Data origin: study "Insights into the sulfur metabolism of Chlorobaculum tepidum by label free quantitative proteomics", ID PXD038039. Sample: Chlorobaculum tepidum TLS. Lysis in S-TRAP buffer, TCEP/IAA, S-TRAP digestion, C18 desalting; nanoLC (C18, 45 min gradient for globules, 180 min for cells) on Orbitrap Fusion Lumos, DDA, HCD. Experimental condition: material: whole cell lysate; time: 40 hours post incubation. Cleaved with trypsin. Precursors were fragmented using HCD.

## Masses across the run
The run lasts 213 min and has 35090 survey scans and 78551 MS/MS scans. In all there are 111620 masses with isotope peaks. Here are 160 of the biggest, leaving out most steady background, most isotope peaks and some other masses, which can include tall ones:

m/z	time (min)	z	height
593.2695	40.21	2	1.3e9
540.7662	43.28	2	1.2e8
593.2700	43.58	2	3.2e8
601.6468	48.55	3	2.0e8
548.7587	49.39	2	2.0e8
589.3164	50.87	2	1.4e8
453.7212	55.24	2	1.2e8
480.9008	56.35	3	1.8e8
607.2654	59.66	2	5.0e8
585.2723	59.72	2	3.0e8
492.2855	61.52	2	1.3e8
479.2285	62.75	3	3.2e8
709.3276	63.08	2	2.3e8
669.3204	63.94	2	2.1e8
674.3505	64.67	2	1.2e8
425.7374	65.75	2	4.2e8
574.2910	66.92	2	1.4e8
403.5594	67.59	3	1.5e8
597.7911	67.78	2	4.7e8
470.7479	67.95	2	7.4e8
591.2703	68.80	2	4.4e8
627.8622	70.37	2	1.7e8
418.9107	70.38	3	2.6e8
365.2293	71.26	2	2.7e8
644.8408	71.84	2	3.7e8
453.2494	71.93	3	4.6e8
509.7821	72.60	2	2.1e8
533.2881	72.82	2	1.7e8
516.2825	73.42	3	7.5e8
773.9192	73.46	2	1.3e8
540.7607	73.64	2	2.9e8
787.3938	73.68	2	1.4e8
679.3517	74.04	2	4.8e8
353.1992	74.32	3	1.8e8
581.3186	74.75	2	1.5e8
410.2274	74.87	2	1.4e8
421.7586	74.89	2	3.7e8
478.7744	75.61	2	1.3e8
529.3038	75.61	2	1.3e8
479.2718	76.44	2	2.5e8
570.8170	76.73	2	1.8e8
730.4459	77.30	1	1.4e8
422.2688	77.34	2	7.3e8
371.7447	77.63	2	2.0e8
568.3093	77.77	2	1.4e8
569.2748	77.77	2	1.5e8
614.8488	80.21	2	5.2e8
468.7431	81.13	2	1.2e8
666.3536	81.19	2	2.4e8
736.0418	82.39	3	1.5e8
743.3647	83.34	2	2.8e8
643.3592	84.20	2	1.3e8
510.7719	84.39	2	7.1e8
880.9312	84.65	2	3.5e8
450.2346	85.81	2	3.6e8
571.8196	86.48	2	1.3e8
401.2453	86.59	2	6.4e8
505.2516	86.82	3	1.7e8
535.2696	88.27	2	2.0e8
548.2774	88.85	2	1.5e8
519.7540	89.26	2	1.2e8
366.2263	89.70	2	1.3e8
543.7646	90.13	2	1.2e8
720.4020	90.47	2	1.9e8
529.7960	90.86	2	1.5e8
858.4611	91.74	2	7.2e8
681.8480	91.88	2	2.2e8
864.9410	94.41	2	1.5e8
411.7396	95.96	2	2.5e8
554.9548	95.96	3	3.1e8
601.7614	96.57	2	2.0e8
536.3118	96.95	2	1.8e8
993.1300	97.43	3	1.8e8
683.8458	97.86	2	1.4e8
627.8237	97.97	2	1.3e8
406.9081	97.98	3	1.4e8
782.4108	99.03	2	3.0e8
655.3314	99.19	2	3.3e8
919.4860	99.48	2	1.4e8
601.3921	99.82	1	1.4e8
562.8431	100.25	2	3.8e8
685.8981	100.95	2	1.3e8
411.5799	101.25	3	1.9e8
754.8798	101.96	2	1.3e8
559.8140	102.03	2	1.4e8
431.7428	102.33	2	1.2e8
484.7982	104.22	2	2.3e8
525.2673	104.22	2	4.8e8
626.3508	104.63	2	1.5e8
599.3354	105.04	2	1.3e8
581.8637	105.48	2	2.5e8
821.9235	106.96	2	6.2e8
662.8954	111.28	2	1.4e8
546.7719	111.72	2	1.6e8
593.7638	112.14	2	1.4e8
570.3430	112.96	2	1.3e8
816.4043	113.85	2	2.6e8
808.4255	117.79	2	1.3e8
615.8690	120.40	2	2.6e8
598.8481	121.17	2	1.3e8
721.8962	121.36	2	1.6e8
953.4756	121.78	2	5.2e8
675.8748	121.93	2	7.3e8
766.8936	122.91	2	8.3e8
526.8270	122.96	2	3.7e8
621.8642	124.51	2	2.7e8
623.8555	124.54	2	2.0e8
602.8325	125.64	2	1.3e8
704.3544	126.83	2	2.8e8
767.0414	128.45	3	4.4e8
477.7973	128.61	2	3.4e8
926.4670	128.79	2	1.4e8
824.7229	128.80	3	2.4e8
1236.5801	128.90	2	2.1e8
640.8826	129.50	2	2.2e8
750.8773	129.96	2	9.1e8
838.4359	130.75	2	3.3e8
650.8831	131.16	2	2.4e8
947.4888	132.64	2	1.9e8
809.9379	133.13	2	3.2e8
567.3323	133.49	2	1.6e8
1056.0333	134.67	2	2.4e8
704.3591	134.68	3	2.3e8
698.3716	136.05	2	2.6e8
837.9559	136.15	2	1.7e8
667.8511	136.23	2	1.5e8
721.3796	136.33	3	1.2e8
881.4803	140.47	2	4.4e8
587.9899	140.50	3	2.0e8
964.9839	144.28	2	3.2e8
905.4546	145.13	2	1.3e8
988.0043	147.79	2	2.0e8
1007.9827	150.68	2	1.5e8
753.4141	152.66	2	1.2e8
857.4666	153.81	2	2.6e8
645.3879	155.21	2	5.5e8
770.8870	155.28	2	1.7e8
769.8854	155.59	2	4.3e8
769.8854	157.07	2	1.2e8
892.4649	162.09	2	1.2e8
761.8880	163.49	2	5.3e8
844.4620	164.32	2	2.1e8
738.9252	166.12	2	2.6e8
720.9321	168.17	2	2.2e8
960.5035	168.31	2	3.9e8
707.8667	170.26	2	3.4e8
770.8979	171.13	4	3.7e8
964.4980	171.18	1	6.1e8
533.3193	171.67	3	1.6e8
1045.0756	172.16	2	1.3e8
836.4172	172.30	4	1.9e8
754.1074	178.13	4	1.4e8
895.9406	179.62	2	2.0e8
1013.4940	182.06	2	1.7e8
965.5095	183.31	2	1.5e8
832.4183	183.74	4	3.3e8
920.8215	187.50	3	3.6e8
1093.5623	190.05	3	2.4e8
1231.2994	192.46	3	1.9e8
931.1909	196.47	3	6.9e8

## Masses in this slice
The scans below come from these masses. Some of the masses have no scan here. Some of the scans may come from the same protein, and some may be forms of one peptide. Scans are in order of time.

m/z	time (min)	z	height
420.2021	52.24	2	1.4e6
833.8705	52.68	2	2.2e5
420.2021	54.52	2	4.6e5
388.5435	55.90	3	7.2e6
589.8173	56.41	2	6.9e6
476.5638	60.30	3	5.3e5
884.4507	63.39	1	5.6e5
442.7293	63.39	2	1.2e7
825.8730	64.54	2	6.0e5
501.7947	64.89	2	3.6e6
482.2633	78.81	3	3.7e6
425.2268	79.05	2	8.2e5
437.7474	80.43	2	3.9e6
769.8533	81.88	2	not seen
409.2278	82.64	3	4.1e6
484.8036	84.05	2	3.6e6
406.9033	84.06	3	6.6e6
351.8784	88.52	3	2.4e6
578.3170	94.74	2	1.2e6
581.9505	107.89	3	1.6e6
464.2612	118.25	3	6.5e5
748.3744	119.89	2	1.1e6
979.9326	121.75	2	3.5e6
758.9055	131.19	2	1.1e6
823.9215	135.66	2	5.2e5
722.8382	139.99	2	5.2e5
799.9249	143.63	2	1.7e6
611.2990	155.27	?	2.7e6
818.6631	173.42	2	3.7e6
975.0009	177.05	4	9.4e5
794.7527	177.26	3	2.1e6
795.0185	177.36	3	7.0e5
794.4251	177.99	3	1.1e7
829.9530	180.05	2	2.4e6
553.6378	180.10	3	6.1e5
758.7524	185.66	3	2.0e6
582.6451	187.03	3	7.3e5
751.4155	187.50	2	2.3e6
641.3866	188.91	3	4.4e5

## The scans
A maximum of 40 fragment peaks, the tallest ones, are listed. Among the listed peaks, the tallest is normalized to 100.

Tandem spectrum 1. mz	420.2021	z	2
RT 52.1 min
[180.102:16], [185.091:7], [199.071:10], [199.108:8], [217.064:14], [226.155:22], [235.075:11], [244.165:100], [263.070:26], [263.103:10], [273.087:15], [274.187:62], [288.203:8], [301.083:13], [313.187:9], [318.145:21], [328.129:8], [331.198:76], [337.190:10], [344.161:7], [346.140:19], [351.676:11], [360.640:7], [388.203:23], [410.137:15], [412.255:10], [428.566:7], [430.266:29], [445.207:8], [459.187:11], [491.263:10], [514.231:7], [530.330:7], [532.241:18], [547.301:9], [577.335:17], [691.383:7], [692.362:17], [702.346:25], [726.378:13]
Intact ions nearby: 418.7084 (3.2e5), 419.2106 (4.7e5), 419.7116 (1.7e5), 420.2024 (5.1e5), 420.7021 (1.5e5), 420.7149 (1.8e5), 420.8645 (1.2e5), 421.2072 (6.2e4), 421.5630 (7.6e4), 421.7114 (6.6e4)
First choice: M[Oxidation]DFVSPK [0.99]
Protein: NAD(P)-binding domain-containing protein (CT0483, Q8KF49)
What each peak is: 244.165 is y2, 331.198 is y3, 430.266 is y4, 577.335 is y5, 692.362 is y6, 263.070 is b2, 410.137 is b3, 226.155 is y2-H2O, 313.187 is y3-H2O, 412.255 is y4-H2O, 199.071 is b2-CH4SO, 346.140 is b3-CH4SO, 445.207 is b4-CH4SO, 532.241 is b5-CH4SO, 235.075 is a2, 388.203 is p-CH4SO(2+), 185.091 is internal-SP, 263.103 is internal-DF

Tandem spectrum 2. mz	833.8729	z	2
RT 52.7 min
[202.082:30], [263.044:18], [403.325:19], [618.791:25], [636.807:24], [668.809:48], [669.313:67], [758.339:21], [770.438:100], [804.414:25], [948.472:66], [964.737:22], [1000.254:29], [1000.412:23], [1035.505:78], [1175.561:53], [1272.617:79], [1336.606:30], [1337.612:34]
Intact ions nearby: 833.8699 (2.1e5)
First choice: NSEPGM[Oxidation]SGSSSNEVLR [0.90]
Protein: Dihydroflavonol 4-reductase family (CT1931, Q8KB60)
What each peak is: 804.414 is y7, 948.472 is y9, 1035.505 is y10, 1336.606 is y13, 668.809 is y13(2+), 202.082 is b2, 1175.561 is y12-CH4SO, 1272.617 is y13-CH4SO, 636.807 is y13-CH4SO(2+), 669.313 is y13(2+)+i, 1337.612 is y13+i

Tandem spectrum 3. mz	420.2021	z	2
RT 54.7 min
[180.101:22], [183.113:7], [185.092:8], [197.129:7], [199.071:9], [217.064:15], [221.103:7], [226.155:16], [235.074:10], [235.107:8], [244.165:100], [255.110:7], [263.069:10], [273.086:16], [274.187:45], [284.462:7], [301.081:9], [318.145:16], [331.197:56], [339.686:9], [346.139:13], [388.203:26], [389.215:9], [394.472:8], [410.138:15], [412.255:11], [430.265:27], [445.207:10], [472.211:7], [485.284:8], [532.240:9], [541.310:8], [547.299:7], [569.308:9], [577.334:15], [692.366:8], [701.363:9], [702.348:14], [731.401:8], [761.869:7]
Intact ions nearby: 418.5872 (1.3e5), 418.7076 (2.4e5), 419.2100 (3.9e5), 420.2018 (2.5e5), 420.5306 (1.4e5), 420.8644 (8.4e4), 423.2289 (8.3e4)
Same precursor as scan 1, but 3 min later. Recurring here: that scan's b2, b3, y2, y3, y4, y5 and y6.
First choice: M[Oxidation]DFVSPK [0.99]
Protein: NAD(P)-binding domain-containing protein (CT0483, Q8KF49)
What each peak is: 244.165 is y2, 331.197 is y3, 430.265 is y4, 577.334 is y5, 692.366 is y6, 263.069 is b2, 410.138 is b3, 226.155 is y2-H2O, 412.255 is y4-H2O, 199.071 is b2-CH4SO, 346.139 is b3-CH4SO, 445.207 is b4-CH4SO, 532.240 is b5-CH4SO, 235.074 is a2, 388.203 is p-CH4SO(2+), 185.092 is internal-SP

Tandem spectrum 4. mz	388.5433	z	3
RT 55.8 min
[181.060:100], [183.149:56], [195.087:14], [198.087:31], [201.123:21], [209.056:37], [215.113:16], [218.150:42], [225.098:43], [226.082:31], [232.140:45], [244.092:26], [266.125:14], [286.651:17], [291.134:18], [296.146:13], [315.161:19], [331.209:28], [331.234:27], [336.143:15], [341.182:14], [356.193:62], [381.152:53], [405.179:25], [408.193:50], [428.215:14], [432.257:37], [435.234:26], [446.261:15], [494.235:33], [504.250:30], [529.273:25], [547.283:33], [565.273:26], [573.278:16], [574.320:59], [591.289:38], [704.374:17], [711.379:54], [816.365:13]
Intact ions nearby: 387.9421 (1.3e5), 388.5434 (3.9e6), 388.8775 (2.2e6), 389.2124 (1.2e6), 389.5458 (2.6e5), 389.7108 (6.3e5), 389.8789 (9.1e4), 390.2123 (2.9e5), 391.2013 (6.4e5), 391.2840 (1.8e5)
First choice: QNPIHGADLAK [0.99]
Protein: NAD(P)-binding domain-containing protein (CT0483, Q8KF49)
What each peak is: 218.150 is y2, 331.234 is y3, 446.261 is y4, 574.320 is y6, 711.379 is y7, 356.193 is y7(2+), 201.123 is y2-NH3, 225.098 is b2-H2O, 226.082 is b2-NH3, 435.234 is b4-H2O, 573.278 is b5-NH3, 286.651 is b5-H2O(2+), 315.161 is b6-H2O(2+), 816.365 is b8-NH3, 408.193 is b8-H2O(2+), 215.113 is a2, 195.087 is internal-HG, 244.092 is internal-GAD, 266.125 is internal-HGA, 381.152 is internal-HGAD, 591.289 is internal-PIHGAD
Likely co-fragmented peptide: M[Oxidation]KEVIDTVGR (3+), giving 232.140 is y2, 331.209 is y3, 405.179 is b3, 432.257 is y4, 504.250 is b4, 547.283 is y5

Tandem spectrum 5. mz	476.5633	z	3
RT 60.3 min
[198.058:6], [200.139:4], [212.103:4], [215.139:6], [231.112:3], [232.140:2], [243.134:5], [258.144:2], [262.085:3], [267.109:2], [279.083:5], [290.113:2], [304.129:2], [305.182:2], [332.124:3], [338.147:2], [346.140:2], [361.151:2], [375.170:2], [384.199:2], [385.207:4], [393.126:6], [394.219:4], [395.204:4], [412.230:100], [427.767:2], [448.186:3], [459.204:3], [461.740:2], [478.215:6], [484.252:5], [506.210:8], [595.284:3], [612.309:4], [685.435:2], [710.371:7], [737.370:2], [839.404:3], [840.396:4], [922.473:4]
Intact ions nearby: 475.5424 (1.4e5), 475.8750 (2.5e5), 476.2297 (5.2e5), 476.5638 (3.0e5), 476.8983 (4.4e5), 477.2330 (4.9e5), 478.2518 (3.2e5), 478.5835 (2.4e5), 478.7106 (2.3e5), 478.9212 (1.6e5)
First choice: M[Oxidation]MNIPNVQAHEK [0.60] or MM[Oxidation]NIPNVQAHEK [0.30]
Protein: NAD(P)-binding domain-containing protein (CT0483, Q8KF49)
What each peak is, taking the likeliest candidate: 484.252 is y4, 612.309 is y5, 922.473 is y8, 461.740 is y8(2+), 279.083 is b2, 393.126 is b3, 506.210 is b4, 258.144 is y2-H2O, 395.204 is y3-H2O, 595.284 is y5-NH3, 478.215 is a4

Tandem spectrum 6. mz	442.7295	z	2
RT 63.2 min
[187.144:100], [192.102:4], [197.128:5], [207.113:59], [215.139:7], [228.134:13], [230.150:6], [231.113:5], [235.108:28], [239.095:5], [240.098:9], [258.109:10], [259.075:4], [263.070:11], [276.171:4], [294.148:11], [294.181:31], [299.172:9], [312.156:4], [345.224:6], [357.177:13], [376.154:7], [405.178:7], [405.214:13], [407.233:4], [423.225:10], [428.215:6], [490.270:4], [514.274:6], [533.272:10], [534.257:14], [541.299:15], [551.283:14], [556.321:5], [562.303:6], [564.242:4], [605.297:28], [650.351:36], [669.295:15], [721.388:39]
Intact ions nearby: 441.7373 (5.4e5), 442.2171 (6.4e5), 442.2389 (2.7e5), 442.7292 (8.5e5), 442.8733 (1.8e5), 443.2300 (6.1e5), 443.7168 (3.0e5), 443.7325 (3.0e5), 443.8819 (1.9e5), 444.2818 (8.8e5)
First choice: YAVQEFK [0.99]
Protein: NAD(P)-binding domain-containing protein (CT0483, Q8KF49)
What each peak is: 294.181 is y2, 423.225 is y3, 551.283 is y4, 650.351 is y5, 721.388 is y6, 235.108 is b2, 276.171 is y2-H2O, 405.214 is y3-H2O, 533.272 is y4-H2O, 534.257 is y4-NH3, 207.113 is a2, 228.134 is internal-VQ, 240.098 is internal-QE-H2O, 258.109 is internal-QE, 299.172 is internal-AVQ, 357.177 is internal-VQE, 405.178 is internal-QEF, 428.215 is internal-AVQE

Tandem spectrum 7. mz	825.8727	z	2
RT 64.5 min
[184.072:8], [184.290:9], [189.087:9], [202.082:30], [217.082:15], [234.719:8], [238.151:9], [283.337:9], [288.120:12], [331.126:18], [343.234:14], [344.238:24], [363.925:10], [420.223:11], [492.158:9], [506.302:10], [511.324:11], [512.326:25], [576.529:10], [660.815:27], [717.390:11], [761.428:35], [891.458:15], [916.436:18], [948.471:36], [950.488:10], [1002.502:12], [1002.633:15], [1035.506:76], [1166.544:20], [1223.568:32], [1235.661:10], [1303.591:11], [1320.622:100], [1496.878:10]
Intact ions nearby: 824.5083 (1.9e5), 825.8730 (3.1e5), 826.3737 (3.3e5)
Relative to scan 2, the neutral mass is about 16.00 Da lighter. Recurring here: that scan's b2, y9 and y10. Moved by the same mass, divided by the ion's charge: that scan's y13 to 1320.622, y13(2+) to 660.815.
First choice: NSEPGMSGSSSNEVLR [0.99]
Protein: Dihydroflavonol 4-reductase family (CT1931, Q8KB60)
What each peak is: 717.390 is y6, 891.458 is y8, 948.471 is y9, 1035.506 is y10, 1166.544 is y11, 1223.568 is y12, 1320.622 is y13, 660.815 is y13(2+), 202.082 is b2, 331.126 is b3, 1303.591 is y13-NH3, 184.072 is b2-H2O, 189.087 is internal-SE-CO, 217.082 is internal-SE

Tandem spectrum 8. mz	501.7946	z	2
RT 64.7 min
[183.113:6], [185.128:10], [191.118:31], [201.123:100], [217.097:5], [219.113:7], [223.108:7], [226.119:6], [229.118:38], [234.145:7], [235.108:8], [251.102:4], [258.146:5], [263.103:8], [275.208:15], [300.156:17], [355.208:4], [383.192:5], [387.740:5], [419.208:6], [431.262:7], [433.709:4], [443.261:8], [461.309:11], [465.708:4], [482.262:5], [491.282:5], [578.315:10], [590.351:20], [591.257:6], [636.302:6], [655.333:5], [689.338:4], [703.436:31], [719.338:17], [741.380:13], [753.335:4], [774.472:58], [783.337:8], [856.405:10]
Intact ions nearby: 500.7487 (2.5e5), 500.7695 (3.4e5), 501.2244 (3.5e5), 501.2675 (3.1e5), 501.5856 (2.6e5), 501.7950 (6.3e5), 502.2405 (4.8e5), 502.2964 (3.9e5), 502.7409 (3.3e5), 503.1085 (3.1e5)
First choice: DLALESVKK [0.99]
Protein: Periplasmic heavy metal sensor (CT1309, Q8KCV1)
What each peak is: 275.208 is y2, 461.309 is y4, 590.351 is y5, 703.436 is y6, 774.472 is y7, 387.740 is y7(2+), 229.118 is b2, 300.156 is b3, 201.123 is a2, 185.128 is internal-LA
Likely co-fragmented peptide: FDYSGSISK (2+), giving 234.145 is y2, 263.103 is b2, 491.282 is y5, 578.315 is y6, 741.380 is y7, 856.405 is y8

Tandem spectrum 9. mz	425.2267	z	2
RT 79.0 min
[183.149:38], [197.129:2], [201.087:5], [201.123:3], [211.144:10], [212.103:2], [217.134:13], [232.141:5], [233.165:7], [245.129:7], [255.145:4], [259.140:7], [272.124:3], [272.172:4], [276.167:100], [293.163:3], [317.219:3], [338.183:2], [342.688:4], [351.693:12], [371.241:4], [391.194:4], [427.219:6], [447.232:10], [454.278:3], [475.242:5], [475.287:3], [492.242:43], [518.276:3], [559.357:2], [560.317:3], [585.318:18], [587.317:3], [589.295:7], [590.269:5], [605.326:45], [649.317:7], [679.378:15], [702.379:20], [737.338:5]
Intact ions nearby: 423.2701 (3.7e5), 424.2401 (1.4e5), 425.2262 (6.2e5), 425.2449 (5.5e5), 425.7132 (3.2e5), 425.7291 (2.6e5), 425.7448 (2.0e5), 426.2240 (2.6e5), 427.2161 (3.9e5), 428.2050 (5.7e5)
First choice: FIGDEIR [0.25]
Protein: Lipoprotein, putative (CT1222, Q8KD33), if the peptide is right
What each peak is: 589.295 is y5, 702.379 is y6, 351.693 is y6(2+), 342.688 is y6-H2O(2+), 233.165 is a2

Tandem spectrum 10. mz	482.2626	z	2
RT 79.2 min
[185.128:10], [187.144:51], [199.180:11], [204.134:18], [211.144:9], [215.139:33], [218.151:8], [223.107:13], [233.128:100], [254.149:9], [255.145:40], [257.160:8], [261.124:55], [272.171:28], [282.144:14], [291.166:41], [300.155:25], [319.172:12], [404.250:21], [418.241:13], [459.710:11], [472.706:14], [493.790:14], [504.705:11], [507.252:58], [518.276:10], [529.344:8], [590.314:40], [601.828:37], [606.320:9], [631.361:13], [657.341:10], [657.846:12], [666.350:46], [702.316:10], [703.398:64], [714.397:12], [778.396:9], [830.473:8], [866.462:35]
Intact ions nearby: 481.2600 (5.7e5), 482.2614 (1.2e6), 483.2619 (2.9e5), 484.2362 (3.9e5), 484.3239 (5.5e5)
First choice: PYLGELSGK [0.90]
What each peak is: 204.134 is y2, 291.166 is y3, 404.250 is y4, 590.314 is y6, 703.398 is y7, 866.462 is y8, 261.124 is b2, 233.128 is a2, 282.144 is internal-LGE-H2O, 300.155 is internal-LGE

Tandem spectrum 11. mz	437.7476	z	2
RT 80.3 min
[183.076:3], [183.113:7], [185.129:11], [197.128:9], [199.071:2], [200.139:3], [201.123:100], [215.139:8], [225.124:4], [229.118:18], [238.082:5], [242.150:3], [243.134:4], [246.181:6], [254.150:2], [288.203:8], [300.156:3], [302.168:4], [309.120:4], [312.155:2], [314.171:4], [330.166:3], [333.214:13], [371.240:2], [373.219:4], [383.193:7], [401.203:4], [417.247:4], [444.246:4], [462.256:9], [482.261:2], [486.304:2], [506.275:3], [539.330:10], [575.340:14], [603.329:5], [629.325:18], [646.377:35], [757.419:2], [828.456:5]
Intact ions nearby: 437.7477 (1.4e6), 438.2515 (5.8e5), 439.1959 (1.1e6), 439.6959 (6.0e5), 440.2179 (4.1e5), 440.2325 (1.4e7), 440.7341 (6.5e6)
Relative to scan 8, the neutral mass is about 128.09 Da lighter. The peaks in common include scan 8's b2 and b3. Shifted by that mass: that scan's y4 to 333.214 (y3 here), y5 to 462.256 (y4 here), y6 to 575.340 (y5 here), y7 to 646.377 (y6 here).
First choice: DLALESVK [0.99]
Protein: Periplasmic heavy metal sensor (CT1309, Q8KCV1)
What each peak is: 246.181 is y2, 333.214 is y3, 462.256 is y4, 575.340 is y5, 646.377 is y6, 229.118 is b2, 300.156 is b3, 444.246 is y4-H2O, 201.123 is a2, 185.129 is internal-LA, 215.139 is internal-LE-CO, 225.124 is internal-LE-H2O, 243.134 is internal-LE, 312.155 is internal-LES-H2O, 314.171 is internal-ALE, 330.166 is internal-LES, 401.203 is internal-ALES

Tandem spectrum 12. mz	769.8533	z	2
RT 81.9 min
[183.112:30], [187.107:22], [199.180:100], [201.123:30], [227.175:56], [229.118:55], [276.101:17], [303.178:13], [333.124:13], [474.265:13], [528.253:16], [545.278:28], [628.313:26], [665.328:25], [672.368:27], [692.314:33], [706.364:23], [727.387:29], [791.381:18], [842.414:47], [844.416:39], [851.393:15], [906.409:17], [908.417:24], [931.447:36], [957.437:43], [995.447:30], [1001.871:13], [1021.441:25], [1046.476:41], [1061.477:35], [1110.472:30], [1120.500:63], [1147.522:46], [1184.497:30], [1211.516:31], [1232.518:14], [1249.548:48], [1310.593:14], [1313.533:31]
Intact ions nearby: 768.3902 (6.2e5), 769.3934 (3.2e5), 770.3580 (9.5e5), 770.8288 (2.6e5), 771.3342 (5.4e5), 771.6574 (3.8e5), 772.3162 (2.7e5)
First choice: LDVTDSGDATM[Oxidation]ELR [0.99]
Protein: Mechanosensitive ion channel MscS domain-containing protein (CT1897, Q8KB92)
What each peak is: 665.328 is y5, 851.393 is y7, 908.417 is y8, 995.447 is y9, 1110.472 is y10, 1211.516 is y11, 1310.593 is y12, 229.118 is b2, 672.368 is y6-CH4SO, 844.416 is y8-CH4SO, 931.447 is y9-CH4SO, 1046.476 is y10-CH4SO, 1147.522 is y11-CH4SO, 201.123 is a2
Likely co-fragmented peptide: LLEYDDVM[Oxidation]NQQR (2+), giving 227.175 is b2, 303.178 is y2, 545.278 is y4, 692.314 is y5, 791.381 is y6, 906.409 is y7, 1021.441 is y8, 1184.497 is y9

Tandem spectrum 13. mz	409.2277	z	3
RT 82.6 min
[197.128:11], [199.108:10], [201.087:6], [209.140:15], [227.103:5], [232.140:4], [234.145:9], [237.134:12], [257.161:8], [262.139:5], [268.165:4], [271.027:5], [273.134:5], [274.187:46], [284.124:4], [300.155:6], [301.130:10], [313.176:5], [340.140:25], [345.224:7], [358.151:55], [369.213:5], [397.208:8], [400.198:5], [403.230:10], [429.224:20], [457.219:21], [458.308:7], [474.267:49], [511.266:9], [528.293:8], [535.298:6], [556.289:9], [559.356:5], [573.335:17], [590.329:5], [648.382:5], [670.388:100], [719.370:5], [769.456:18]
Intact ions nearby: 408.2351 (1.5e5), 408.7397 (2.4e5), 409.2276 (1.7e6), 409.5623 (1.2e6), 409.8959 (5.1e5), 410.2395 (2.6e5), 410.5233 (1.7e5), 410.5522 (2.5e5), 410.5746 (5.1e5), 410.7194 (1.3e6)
First choice: VGYHVPVAEVR [0.99]
Protein: Mechanosensitive ion channel MscS domain-containing protein (CT1897, Q8KB92)
What each peak is: 274.187 is y2, 403.230 is y3, 474.267 is y4, 573.335 is y5, 670.388 is y6, 769.456 is y7, 535.298 is y9(2+), 457.219 is b4, 556.289 is b5, 257.161 is y2-NH3, 429.224 is a4, 528.293 is a5, 197.128 is internal-VP, 201.087 is internal-AE, 209.140 is internal-HV-CO, 237.134 is internal-HV, 268.165 is internal-PVA, 273.134 is internal-YH-CO, 300.155 is internal-VAE, 301.130 is internal-YH, 358.151 is internal-GYH, 397.208 is internal-PVAE, 400.198 is internal-YHV

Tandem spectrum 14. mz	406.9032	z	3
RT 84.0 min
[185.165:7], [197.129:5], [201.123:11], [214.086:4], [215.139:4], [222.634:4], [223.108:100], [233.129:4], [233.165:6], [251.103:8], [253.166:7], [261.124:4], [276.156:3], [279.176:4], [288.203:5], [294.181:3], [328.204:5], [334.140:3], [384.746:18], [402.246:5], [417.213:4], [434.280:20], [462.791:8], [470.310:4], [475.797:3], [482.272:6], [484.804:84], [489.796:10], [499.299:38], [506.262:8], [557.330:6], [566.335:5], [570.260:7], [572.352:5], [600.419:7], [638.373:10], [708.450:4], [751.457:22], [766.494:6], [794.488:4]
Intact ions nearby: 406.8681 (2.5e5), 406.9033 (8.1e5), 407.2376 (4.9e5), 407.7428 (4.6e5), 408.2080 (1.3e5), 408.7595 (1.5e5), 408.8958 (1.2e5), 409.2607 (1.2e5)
First choice: SYTVIRPGGLR [0.99]
Protein: NAD(P)-binding domain-containing protein (CT2065, Q8KAU0)
What each peak is: 288.203 is y2, 402.246 is y4, 499.299 is y5, 328.204 is y6(2+), 384.746 is y7(2+), 434.280 is y8(2+), 484.804 is y9(2+), 566.335 is y10(2+), 251.103 is b2, 482.272 is y5-NH3, 638.373 is y6-NH3, 751.457 is y7-NH3, 475.797 is y9-H2O(2+), 557.330 is y10-H2O(2+), 334.140 is b3-H2O, 223.108 is a2, 201.123 is internal-TV, 470.310 is internal-TVIR

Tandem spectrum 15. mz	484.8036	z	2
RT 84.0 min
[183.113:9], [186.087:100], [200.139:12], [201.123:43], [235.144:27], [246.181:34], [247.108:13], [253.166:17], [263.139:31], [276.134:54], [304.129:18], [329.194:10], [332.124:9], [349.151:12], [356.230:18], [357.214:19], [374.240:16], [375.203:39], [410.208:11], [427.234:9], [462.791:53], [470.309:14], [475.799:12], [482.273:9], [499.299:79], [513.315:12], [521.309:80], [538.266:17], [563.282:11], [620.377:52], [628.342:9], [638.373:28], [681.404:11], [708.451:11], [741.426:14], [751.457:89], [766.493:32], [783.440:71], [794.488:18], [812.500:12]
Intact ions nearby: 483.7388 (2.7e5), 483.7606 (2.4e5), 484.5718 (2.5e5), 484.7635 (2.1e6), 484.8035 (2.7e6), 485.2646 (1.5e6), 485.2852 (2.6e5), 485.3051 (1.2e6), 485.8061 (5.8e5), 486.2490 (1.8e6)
First choice: TVIRPGGLR [0.99]
Protein: NAD(P)-binding domain-containing protein (CT2065, Q8KAU0)
What each peak is: 499.299 is y5, 201.123 is b2, 470.309 is b4, 681.404 is b7, 794.488 is b8, 482.273 is y5-NH3, 638.373 is y6-NH3, 751.457 is y7-NH3, 183.113 is b2-H2O, 766.493 is a8, 475.799 is p-H2O(2+)

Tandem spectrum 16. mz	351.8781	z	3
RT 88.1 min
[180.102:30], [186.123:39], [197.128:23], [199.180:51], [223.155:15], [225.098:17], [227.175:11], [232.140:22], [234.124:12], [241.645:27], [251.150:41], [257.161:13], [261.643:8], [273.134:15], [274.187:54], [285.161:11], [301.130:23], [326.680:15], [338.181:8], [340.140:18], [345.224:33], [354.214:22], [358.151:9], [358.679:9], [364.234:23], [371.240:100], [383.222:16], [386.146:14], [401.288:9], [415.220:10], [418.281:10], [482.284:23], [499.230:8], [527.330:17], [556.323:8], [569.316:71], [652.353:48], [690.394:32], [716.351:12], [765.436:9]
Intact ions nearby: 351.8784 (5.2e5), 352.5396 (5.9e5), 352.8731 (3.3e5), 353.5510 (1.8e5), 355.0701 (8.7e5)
First choice: LLHYGVPVR [0.99]
Protein: NAD(P)-binding domain-containing protein (CT2065, Q8KAU0)
What each peak is: 274.187 is y2, 371.240 is y3, 186.123 is y3(2+), 527.330 is y5, 690.394 is y6, 227.175 is b2, 364.234 is b3, 257.161 is y2-NH3, 354.214 is y3-NH3, 199.180 is a2, 358.151 is internal-HYG

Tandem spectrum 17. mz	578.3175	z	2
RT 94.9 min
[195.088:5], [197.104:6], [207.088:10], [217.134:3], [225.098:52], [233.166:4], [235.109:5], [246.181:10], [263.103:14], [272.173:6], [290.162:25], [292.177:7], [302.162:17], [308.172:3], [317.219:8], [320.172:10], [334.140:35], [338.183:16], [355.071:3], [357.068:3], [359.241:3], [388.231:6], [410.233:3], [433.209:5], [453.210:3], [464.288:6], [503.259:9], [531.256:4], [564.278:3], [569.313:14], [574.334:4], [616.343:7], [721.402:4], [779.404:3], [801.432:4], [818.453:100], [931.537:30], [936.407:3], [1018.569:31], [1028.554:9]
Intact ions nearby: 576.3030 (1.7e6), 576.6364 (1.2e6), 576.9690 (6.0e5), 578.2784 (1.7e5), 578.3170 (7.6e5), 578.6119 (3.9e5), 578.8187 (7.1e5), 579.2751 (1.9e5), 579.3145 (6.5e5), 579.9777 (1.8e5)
First choice: HSIPFSQAIR [0.99]
Protein: PucC protein (pucC, Q8KCI0)
What each peak is: 359.241 is y3, 574.334 is y5, 721.402 is y6, 818.453 is y7, 931.537 is y8, 1018.569 is y9, 225.098 is b2, 338.183 is b3, 801.432 is y7-NH3, 207.088 is b2-H2O, 320.172 is b3-H2O, 197.104 is a2, 569.313 is p-H2O(2+), 235.109 is internal-FS, 531.256 is internal-PFSQA
Likely co-fragmented peptide: SIHDIGDDTYIDVNR (3+), giving 388.231 is y3, 453.210 is b4, 503.259 is y4, 616.343 is y5, 779.404 is y6

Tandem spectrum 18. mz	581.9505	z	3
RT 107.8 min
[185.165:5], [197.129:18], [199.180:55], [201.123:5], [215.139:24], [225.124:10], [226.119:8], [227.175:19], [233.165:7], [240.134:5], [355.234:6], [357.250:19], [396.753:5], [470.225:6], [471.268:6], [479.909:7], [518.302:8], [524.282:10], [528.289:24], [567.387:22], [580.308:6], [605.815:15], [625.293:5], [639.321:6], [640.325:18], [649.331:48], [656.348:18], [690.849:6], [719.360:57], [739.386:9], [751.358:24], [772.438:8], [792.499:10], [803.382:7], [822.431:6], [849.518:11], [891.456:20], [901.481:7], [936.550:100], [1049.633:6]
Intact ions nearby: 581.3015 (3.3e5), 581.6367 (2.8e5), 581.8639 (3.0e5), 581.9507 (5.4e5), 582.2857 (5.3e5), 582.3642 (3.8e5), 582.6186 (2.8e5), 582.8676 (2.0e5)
First choice: ELGM[Oxidation]SYRPFEETLR [0.90]
Protein: Dihydroflavonol 4-reductase family (CT1931, Q8KB60)
What each peak is: 891.456 is y7, 524.282 is y8(2+), 605.815 is y9(2+), 649.331 is y10(2+), 751.358 is y12(2+), 640.325 is y10-H2O(2+), 719.360 is y12-CH4SO(2+), 225.124 is b2-H2O, 470.225 is b5-CH4SO, 215.139 is a2
Likely co-fragmented peptide: IISGPQPLPLK (2+), giving 227.175 is b2, 357.250 is y3, 567.387 is y5, 792.499 is y7, 849.518 is y8, 936.550 is y9, 1049.633 is y10

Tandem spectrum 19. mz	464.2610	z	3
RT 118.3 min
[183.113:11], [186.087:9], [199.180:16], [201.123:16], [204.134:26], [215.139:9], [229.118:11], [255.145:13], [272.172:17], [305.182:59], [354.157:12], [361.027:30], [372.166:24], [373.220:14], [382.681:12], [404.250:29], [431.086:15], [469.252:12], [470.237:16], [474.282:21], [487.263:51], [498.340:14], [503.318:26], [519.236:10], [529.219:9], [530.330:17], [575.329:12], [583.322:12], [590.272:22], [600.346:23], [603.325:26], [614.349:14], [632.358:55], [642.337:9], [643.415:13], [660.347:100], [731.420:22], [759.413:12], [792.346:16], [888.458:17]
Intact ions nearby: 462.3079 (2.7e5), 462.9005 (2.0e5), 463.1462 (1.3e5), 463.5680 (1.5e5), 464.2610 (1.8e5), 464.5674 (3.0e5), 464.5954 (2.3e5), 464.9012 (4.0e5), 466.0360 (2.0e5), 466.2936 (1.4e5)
First choice: RLFGEGVEVVTGK [0.99]
Protein: NAD(P)-binding domain-containing protein (CT2065, Q8KAU0)
What each peak is: 204.134 is y2, 305.182 is y3, 404.250 is y4, 503.318 is y5, 632.358 is y6, 474.282 is b4, 603.325 is b5, 660.347 is b6, 759.413 is b7, 888.458 is b8, 614.349 is y6-H2O, 642.337 is b6-H2O, 575.329 is a5, 731.420 is a7, 183.113 is internal-VT-H2O, 201.123 is internal-VT, 229.118 is internal-VE

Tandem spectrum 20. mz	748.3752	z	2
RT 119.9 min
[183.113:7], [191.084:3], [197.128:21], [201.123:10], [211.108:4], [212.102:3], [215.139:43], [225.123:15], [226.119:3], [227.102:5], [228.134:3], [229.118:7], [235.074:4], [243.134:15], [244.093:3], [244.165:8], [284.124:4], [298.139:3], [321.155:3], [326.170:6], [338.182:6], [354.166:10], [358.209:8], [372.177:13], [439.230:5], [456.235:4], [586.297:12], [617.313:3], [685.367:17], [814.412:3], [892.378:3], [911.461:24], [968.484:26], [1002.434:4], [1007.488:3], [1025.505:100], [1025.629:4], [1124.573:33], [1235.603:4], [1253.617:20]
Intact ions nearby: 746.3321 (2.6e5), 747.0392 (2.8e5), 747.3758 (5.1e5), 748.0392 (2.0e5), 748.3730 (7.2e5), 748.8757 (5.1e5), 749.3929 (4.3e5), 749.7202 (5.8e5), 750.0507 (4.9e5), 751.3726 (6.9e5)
First choice: EIEVGGPEVFTYR [0.99]
Protein: NAD(P)-binding domain-containing protein (CT0483, Q8KF49)
What each peak is: 338.182 is y2, 439.230 is y3, 586.297 is y4, 685.367 is y5, 814.412 is y6, 911.461 is y7, 456.235 is y7(2+), 968.484 is y8, 1025.505 is y9, 1124.573 is y10, 1253.617 is y11, 243.134 is b2, 372.177 is b3, 321.155 is y2-NH3, 1007.488 is y9-H2O, 1235.603 is y11-H2O, 225.123 is b2-H2O, 354.166 is b3-H2O, 215.139 is a2, 201.123 is internal-EV-CO, 211.108 is internal-EV-H2O, 212.102 is internal-GGP, 227.102 is internal-PE, 229.118 is internal-EV, 284.124 is internal-GPE, 326.170 is internal-PEV

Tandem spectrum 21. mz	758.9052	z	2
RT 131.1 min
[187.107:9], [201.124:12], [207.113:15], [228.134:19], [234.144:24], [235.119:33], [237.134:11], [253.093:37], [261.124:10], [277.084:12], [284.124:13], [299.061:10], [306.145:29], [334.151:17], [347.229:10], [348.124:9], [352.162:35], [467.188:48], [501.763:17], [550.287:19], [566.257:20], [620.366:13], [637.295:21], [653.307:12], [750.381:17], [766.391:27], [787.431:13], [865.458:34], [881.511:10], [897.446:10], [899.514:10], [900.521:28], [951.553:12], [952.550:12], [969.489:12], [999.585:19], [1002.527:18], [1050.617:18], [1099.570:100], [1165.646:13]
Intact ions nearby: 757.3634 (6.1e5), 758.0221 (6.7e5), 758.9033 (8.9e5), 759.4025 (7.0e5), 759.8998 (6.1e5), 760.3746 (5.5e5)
First choice: DVHDVALFATTLSK [0.99]
Protein: NAD(P)-binding domain-containing protein (CT0483, Q8KF49)
What each peak is: 234.144 is y2, 347.229 is y3, 620.366 is y6, 951.553 is y9, 1050.617 is y10, 1165.646 is y11, 352.162 is b3, 467.188 is b4, 566.257 is b5, 637.295 is b6, 750.381 is b7, 897.446 is b8, 334.151 is b3-H2O, 187.107 is a2, 952.550 is y9+i

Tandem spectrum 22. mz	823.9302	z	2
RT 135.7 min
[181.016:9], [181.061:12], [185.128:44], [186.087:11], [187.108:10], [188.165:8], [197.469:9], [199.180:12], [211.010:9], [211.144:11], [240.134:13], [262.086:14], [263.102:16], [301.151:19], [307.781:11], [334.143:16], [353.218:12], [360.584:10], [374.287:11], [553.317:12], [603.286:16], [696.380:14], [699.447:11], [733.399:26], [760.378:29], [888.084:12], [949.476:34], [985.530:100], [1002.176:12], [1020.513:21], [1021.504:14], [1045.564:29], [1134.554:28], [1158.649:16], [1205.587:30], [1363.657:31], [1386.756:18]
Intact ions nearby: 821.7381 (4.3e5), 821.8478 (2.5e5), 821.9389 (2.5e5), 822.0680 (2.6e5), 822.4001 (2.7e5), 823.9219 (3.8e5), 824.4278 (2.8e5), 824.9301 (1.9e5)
First choice: ALVSAANATDLW[Dioxidation]NLR [0.85]
Protein: Mechanosensitive ion channel MscS domain-containing protein (CT1897, Q8KB92)
What each peak is: 733.399 is y5, 949.476 is y7, 1020.513 is y8, 1134.554 is y9, 1205.587 is y10, 1363.657 is y12, 185.128 is b2, 603.286 is y4-NH3, 353.218 is b4-H2O

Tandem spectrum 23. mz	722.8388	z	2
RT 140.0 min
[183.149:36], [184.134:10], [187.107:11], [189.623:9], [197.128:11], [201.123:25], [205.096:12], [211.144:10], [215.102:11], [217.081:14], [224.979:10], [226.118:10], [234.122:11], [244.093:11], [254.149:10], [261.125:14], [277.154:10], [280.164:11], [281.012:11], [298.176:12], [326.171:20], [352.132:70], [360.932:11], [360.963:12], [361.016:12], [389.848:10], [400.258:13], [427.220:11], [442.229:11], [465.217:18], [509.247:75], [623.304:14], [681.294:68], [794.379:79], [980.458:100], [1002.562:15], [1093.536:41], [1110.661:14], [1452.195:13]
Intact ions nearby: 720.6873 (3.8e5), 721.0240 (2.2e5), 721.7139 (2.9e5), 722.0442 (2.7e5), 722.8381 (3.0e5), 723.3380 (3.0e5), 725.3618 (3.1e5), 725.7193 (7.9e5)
First choice: GFM[Oxidation]LWIGDGYNR [0.99]
Protein: NAD(P)-binding domain-containing protein (CT0483, Q8KF49)
What each peak is: 509.247 is y4, 681.294 is y6, 794.379 is y7, 980.458 is y8, 1093.536 is y9, 205.096 is b2, 352.132 is b3, 465.217 is b4, 261.125 is internal-M[Oxidation]L

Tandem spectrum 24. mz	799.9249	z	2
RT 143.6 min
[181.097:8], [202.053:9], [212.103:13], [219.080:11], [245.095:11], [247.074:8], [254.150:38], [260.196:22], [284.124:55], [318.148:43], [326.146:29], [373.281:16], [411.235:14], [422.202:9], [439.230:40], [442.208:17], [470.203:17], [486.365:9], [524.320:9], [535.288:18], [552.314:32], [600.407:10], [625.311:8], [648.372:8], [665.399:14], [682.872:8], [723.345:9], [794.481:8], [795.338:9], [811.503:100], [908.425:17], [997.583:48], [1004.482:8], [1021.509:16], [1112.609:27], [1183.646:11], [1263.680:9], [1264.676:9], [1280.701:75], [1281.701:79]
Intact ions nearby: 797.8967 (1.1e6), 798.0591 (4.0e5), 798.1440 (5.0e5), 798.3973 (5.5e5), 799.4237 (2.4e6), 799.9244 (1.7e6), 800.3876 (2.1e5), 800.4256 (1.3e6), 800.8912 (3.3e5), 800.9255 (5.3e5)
First choice: VAM[Oxidation]PADWPNNLLIK isolated at M+1 [0.90]
Protein: Peroxiredoxin (CT1747, Q8KBN8)
What each peak is: 260.196 is y2, 373.281 is y3, 486.365 is y4, 600.407 is y5, 811.503 is y7, 997.583 is y8, 1112.609 is y9, 1183.646 is y10, 1280.701 is y11, 318.148 is b3, 794.481 is y7-NH3, 1263.680 is y11-NH3, 254.150 is b3-CH4SO, 723.345 is b7-CH4SO, 212.103 is internal-PN, 219.080 is internal-AM[Oxidation], 245.095 is internal-M[Oxidation]P, 284.124 is internal-PAD, 326.146 is internal-PNN, 439.230 is internal-PNNL, 470.203 is internal-PADW, 552.314 is internal-PNNLL, 665.399 is internal-PNNLLI, 1264.676 is y11-NH3+i, 1281.701 is y11+i

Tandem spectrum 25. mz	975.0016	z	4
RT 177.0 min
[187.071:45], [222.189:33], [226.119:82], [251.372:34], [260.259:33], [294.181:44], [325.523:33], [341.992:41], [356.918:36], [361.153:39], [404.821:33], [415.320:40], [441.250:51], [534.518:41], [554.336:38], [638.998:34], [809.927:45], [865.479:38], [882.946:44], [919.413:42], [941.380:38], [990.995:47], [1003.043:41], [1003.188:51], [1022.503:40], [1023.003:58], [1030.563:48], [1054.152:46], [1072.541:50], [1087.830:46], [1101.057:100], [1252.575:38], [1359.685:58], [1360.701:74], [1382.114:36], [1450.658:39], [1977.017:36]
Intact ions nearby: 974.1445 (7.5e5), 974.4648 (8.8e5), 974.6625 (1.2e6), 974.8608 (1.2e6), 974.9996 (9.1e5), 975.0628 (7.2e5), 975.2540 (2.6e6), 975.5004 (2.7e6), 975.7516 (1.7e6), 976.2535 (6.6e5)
First choice: GVVFDQGRPIGHATVTM[Oxidation]FNVGPQLGGQSFSEIIFFK [0.60]
Protein: Ysc84 actin-binding domain-containing protein (CT2216, Q8KAE7), if the peptide is right
What each peak is: 294.181 is y2, 441.250 is y3, 554.336 is y4, 1030.563 is y8, 1359.685 is y12, 1022.503 is b19(2+), 865.479 is y7-H2O, 809.927 is b16-NH3(2+), 882.946 is b17-H2O(2+), 1023.003 is b19(2+)+i

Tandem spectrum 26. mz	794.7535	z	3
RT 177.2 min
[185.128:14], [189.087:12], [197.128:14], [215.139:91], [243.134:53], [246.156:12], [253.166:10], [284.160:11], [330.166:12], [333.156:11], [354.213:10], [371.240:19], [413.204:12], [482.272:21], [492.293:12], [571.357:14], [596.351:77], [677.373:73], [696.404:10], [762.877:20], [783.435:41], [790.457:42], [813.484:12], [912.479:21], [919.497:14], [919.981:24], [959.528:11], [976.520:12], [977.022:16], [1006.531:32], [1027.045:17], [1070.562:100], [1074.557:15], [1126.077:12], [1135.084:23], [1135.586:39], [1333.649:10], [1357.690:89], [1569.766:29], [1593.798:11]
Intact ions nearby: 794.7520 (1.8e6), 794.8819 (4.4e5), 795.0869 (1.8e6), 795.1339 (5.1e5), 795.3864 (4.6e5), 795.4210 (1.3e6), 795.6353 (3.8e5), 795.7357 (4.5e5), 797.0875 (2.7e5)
First choice: IESTIIRPN[Deamidated]GFFSEIGQFVAR [0.95]
Protein: NAD(P)-binding domain-containing protein (CT0483, Q8KF49)
What each peak is: 246.156 is y2, 492.293 is y4, 677.373 is y6, 790.457 is y7, 919.497 is y8, 1006.531 is y9, 1357.690 is y12, 1569.766 is y14, 919.981 is y16(2+), 976.520 is y17(2+), 1027.045 is y18(2+), 1070.562 is y19(2+), 1135.084 is y20(2+), 243.134 is b2, 330.166 is b3, 813.484 is b7, 1135.586 is y10-H2O, 1126.077 is y20-H2O(2+), 413.204 is b4-H2O, 215.139 is a2, 189.087 is internal-ST, 333.156 is internal-GQF, 482.272 is internal-IRPN[Deamidated], 977.022 is y17(2+)+i

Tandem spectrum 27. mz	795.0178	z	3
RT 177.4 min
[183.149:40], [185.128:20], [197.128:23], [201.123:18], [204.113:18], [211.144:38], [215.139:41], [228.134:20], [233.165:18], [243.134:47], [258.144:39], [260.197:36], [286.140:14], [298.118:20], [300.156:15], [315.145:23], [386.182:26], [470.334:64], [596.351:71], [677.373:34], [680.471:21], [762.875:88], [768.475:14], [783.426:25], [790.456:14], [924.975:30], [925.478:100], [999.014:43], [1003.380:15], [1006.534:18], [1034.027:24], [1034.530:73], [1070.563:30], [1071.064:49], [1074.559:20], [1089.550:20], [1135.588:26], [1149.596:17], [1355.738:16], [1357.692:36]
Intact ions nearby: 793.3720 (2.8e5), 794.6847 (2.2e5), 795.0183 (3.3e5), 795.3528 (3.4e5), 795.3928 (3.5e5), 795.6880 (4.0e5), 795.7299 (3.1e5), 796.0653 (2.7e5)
First choice: no peptide assigned

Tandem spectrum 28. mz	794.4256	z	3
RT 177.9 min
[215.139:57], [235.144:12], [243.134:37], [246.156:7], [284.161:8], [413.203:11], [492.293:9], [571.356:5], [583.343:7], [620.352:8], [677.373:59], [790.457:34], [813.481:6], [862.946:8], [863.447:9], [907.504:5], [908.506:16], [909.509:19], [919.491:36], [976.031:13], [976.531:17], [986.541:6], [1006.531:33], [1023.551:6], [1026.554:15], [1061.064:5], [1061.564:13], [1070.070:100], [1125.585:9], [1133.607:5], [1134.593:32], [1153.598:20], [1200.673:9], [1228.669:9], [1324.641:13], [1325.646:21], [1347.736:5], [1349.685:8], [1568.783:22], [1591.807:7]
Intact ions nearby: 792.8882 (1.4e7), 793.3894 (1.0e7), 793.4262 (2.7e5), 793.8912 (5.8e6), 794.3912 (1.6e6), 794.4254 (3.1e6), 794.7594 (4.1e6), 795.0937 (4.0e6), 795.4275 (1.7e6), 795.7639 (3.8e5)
Compared with scan 26, this peptide measures about 0.98 Da lighter. Recurring here: scan 26's b2, b7, y2, y4, y6, y7, y8 and y9. Shifted by that mass, divided by the ion's charge: scan 26's y14 to 1568.783, y17(2+) to 976.031, y18(2+) to 1026.554, y19(2+) to 1070.070, y20(2+) to 1134.593.
First choice: IESTIIRPNGFFSEIGQFVAR [0.99]
Protein: NAD(P)-binding domain-containing protein (CT0483, Q8KF49)
What each peak is: 246.156 is y2, 492.293 is y4, 620.352 is y5, 677.373 is y6, 790.457 is y7, 919.491 is y8, 1006.531 is y9, 1153.598 is y10, 1568.783 is y14, 862.946 is y15(2+), 976.031 is y17(2+), 1026.554 is y18(2+), 1070.070 is y19(2+), 1134.593 is y20(2+), 243.134 is b2, 813.481 is b7, 1228.669 is b11, 1591.807 is b14, 1061.064 is y19-H2O(2+), 1061.564 is y19-NH3(2+), 1125.585 is y20-H2O(2+), 413.203 is b4-H2O, 215.139 is a2, 1200.673 is a11, 863.447 is y15(2+)+i, 976.531 is y17(2+)+i

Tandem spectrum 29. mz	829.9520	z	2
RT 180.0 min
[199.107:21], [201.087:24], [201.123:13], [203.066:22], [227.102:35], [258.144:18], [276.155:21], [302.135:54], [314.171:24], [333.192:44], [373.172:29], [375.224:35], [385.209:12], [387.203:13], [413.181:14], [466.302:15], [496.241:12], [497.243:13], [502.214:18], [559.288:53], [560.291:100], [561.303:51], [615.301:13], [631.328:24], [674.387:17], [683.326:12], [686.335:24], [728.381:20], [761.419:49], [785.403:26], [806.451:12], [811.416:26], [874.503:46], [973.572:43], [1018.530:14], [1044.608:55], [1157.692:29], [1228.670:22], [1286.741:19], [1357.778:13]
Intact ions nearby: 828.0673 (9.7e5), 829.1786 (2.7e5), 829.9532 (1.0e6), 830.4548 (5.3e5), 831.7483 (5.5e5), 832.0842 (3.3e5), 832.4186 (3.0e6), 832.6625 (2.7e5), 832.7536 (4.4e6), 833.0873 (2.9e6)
First choice: SDVAELAVLSLWVEK [0.99]
Protein: NAD(P)-binding domain-containing protein (CT2065, Q8KAU0)
What each peak is: 276.155 is y2, 375.224 is y3, 561.303 is y4, 674.387 is y5, 761.419 is y6, 874.503 is y7, 973.572 is y8, 1044.608 is y9, 1157.692 is y10, 1286.741 is y11, 1357.778 is y12, 203.066 is b2, 302.135 is b3, 373.172 is b4, 502.214 is b5, 615.301 is b6, 686.335 is b7, 785.403 is b8, 258.144 is y2-H2O, 201.087 is internal-AE, 201.123 is internal-LS, 314.171 is internal-AEL, 385.209 is internal-AELA, 387.203 is internal-SLW

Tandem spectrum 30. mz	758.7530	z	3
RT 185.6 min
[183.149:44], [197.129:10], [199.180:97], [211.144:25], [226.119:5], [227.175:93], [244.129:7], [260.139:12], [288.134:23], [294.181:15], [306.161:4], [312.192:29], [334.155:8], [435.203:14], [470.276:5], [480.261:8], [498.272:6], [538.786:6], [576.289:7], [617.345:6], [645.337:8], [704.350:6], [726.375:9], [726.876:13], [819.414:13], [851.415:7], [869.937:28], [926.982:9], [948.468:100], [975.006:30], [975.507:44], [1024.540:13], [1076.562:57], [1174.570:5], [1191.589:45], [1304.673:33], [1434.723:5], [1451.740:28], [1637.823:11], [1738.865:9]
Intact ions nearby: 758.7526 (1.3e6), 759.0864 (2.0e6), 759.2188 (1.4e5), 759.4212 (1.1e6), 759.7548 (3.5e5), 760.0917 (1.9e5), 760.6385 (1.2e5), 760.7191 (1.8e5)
First choice: IIVPITWFIDKPFQNWTR [0.99]
Protein: Mechanosensitive ion channel MscS domain-containing protein (CT1897, Q8KB92)
What each peak is: 576.289 is y4, 704.350 is y5, 851.415 is y6, 948.468 is y7, 1076.562 is y8, 538.786 is y8(2+), 1191.589 is y9, 1304.673 is y10, 1451.740 is y11, 726.375 is y11(2+), 1637.823 is y12, 819.414 is y12(2+), 1738.865 is y13, 869.937 is y13(2+), 975.006 is y15(2+), 1024.540 is y16(2+), 227.175 is b2, 1174.570 is y9-NH3, 1434.723 is y11-NH3, 199.180 is a2, 183.149 is internal-PI-CO, 197.129 is internal-VP, 211.144 is internal-PI, 244.129 is internal-DK, 260.139 is internal-TW-CO, 288.134 is internal-TW, 294.181 is internal-PIT-H2O, 306.161 is internal-WF-CO, 312.192 is internal-PIT, 334.155 is internal-WF, 435.203 is internal-TWF, 498.272 is internal-PITW, 645.337 is internal-PITWF, 726.876 is y11(2+)+i, 975.507 is y15(2+)+i

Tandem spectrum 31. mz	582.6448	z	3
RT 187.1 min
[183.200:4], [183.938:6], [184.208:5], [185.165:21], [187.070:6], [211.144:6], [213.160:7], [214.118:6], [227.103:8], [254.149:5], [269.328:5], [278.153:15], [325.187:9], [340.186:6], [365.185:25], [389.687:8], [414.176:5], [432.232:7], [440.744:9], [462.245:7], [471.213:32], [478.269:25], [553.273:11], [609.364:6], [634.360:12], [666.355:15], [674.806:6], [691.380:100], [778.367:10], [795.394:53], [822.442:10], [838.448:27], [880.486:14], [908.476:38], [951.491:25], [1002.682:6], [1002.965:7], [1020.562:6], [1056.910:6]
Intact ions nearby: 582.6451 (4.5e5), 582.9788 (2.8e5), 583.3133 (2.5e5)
First choice: WFHPLNLFGGVLSMK [0.99]
Protein: NAD(P)-binding domain-containing protein (CT2065, Q8KAU0)
What each peak is: 278.153 is y2, 365.185 is y3, 478.269 is y4, 634.360 is y6, 691.380 is y7, 838.448 is y8, 471.213 is b3, 795.394 is b6, 908.476 is b7, 227.103 is b3-H2O(2+), 778.367 is b6-NH3, 389.687 is b6-NH3(2+), 880.486 is a7, 185.165 is internal-VL-CO, 211.144 is internal-PL, 213.160 is internal-VL, 214.118 is internal-GGV, 325.187 is internal-PLN, 462.245 is internal-HPLN

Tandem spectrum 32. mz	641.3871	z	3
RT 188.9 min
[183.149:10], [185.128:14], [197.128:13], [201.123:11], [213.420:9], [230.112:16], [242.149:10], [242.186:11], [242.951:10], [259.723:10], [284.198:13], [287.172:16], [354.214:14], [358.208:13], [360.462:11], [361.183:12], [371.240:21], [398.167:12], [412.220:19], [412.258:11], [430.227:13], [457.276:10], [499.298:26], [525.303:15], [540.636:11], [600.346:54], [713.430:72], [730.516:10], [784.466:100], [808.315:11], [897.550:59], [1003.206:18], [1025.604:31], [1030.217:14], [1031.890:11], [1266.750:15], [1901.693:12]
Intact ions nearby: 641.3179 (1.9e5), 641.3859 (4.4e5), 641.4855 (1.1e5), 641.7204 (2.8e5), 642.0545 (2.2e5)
First choice: SLQTLIAGIQIAITQPVR [0.99]
Protein: Mechanosensitive ion channel MscS domain-containing protein (CT1897, Q8KB92)
What each peak is: 371.240 is y3, 499.298 is y4, 600.346 is y5, 713.430 is y6, 1266.750 is y12, 201.123 is b2, 430.227 is b4, 1025.604 is b10, 354.214 is y3-NH3, 412.220 is b4-H2O, 525.303 is b5-H2O, 185.128 is internal-IA, 197.128 is internal-PV, 230.112 is internal-QT, 242.149 is internal-LQ, 412.258 is internal-GIQI

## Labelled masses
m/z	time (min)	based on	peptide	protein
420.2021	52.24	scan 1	M[Oxidation]DFVSPK	NAD(P)-binding domain-containing protein (Q8KF49)
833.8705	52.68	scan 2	NSEPGM[Oxidation]SGSSSNEVLR	Dihydroflavonol 4-reductase family (Q8KB60)
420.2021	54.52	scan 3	M[Oxidation]DFVSPK	NAD(P)-binding domain-containing protein (Q8KF49)
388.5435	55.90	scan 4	QNPIHGADLAK	NAD(P)-binding domain-containing protein (Q8KF49)
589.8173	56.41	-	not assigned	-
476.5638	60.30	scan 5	M[Oxidation]MNIPNVQAHEK (site uncertain)	NAD(P)-binding domain-containing protein (Q8KF49)
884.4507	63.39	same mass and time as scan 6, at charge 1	YAVQEFK	NAD(P)-binding domain-containing protein (Q8KF49)
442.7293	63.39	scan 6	YAVQEFK	NAD(P)-binding domain-containing protein (Q8KF49)
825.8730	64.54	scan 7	NSEPGMSGSSSNEVLR	Dihydroflavonol 4-reductase family (Q8KB60)
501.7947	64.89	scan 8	DLALESVKK	Periplasmic heavy metal sensor (Q8KCV1)
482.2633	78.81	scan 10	PYLGELSGK	-
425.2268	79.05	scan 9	FIGDEIR (only a guess)	Lipoprotein, putative (Q8KD33), if the peptide is right
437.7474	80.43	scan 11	DLALESVK	Periplasmic heavy metal sensor (Q8KCV1)
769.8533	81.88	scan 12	LDVTDSGDATM[Oxidation]ELR	Mechanosensitive ion channel MscS domain-containing protein (Q8KB92)
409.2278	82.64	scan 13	VGYHVPVAEVR	Mechanosensitive ion channel MscS domain-containing protein (Q8KB92)
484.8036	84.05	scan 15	TVIRPGGLR	NAD(P)-binding domain-containing protein (Q8KAU0)
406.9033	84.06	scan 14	SYTVIRPGGLR	NAD(P)-binding domain-containing protein (Q8KAU0)
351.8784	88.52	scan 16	LLHYGVPVR	NAD(P)-binding domain-containing protein (Q8KAU0)
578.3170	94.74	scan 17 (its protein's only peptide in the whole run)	HSIPFSQAIR	pucC (rests on one peptide)
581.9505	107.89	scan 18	ELGM[Oxidation]SYRPFEETLR	Dihydroflavonol 4-reductase family (Q8KB60)
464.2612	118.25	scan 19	RLFGEGVEVVTGK	NAD(P)-binding domain-containing protein (Q8KAU0)
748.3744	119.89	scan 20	EIEVGGPEVFTYR	NAD(P)-binding domain-containing protein (Q8KF49)
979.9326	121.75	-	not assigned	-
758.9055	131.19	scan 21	DVHDVALFATTLSK	NAD(P)-binding domain-containing protein (Q8KF49)
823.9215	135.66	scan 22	ALVSAANATDLW[Dioxidation]NLR	Mechanosensitive ion channel MscS domain-containing protein (Q8KB92)
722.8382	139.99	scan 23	GFM[Oxidation]LWIGDGYNR	NAD(P)-binding domain-containing protein (Q8KF49)
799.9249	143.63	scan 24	VAM[Oxidation]PADWPNNLLIK isolated at M+1	CT1747
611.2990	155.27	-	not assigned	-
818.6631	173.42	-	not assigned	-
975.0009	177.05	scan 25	GVVFDQGRPIGHATVTM[Oxidation]FNVGPQLGGQSFSEIIFFK (uncertain)	Ysc84 actin-binding domain-containing protein (Q8KAE7), if the peptide is right
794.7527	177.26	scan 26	IESTIIRPN[Deamidated]GFFSEIGQFVAR	NAD(P)-binding domain-containing protein (Q8KF49)
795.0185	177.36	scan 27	not assigned	-
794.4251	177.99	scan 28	IESTIIRPNGFFSEIGQFVAR	NAD(P)-binding domain-containing protein (Q8KF49)
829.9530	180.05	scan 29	SDVAELAVLSLWVEK	NAD(P)-binding domain-containing protein (Q8KAU0)
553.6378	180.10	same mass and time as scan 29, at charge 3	SDVAELAVLSLWVEK	NAD(P)-binding domain-containing protein (Q8KAU0)
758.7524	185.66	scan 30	IIVPITWFIDKPFQNWTR	Mechanosensitive ion channel MscS domain-containing protein (Q8KB92)
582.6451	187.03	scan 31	WFHPLNLFGGVLSMK	NAD(P)-binding domain-containing protein (Q8KAU0)
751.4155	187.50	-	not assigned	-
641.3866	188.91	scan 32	SLQTLIAGIQIAITQPVR	Mechanosensitive ion channel MscS domain-containing protein (Q8KB92)

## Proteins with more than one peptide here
- Scans 1, 3, 4, 5, 6, 20, 21, 23, 26 and 28: 8 peptides of NAD(P)-binding domain-containing protein (CT0483, Q8KF49). These scans cover residues 16-22, 126-137, 147-167, 171-193, 205-217 and 254-274 of its 292 residues.
- Scans 2, 7 and 18: 2 peptides of Dihydroflavonol 4-reductase family (CT1931, Q8KB60). These scans cover residues 183-198 and 315-328 of its 333 residues.
- Scans 8 and 11: 2 peptides of Periplasmic heavy metal sensor (CT1309, Q8KCV1). These scans cover residues 104-112 of its 171 residues.
- Scans 12, 13, 22, 30 and 32: 5 peptides of Mechanosensitive ion channel MscS domain-containing protein (CT1897, Q8KB92). These scans cover residues 181-198, 230-247, 260-270 and 290-318 of its 347 residues.
- Scans 14, 15, 16, 19, 29 and 31: 6 peptides of NAD(P)-binding domain-containing protein (CT2065, Q8KAU0). These scans cover residues 28-36, 47-59, 125-139, 156-166 and 191-205 of its 233 residues.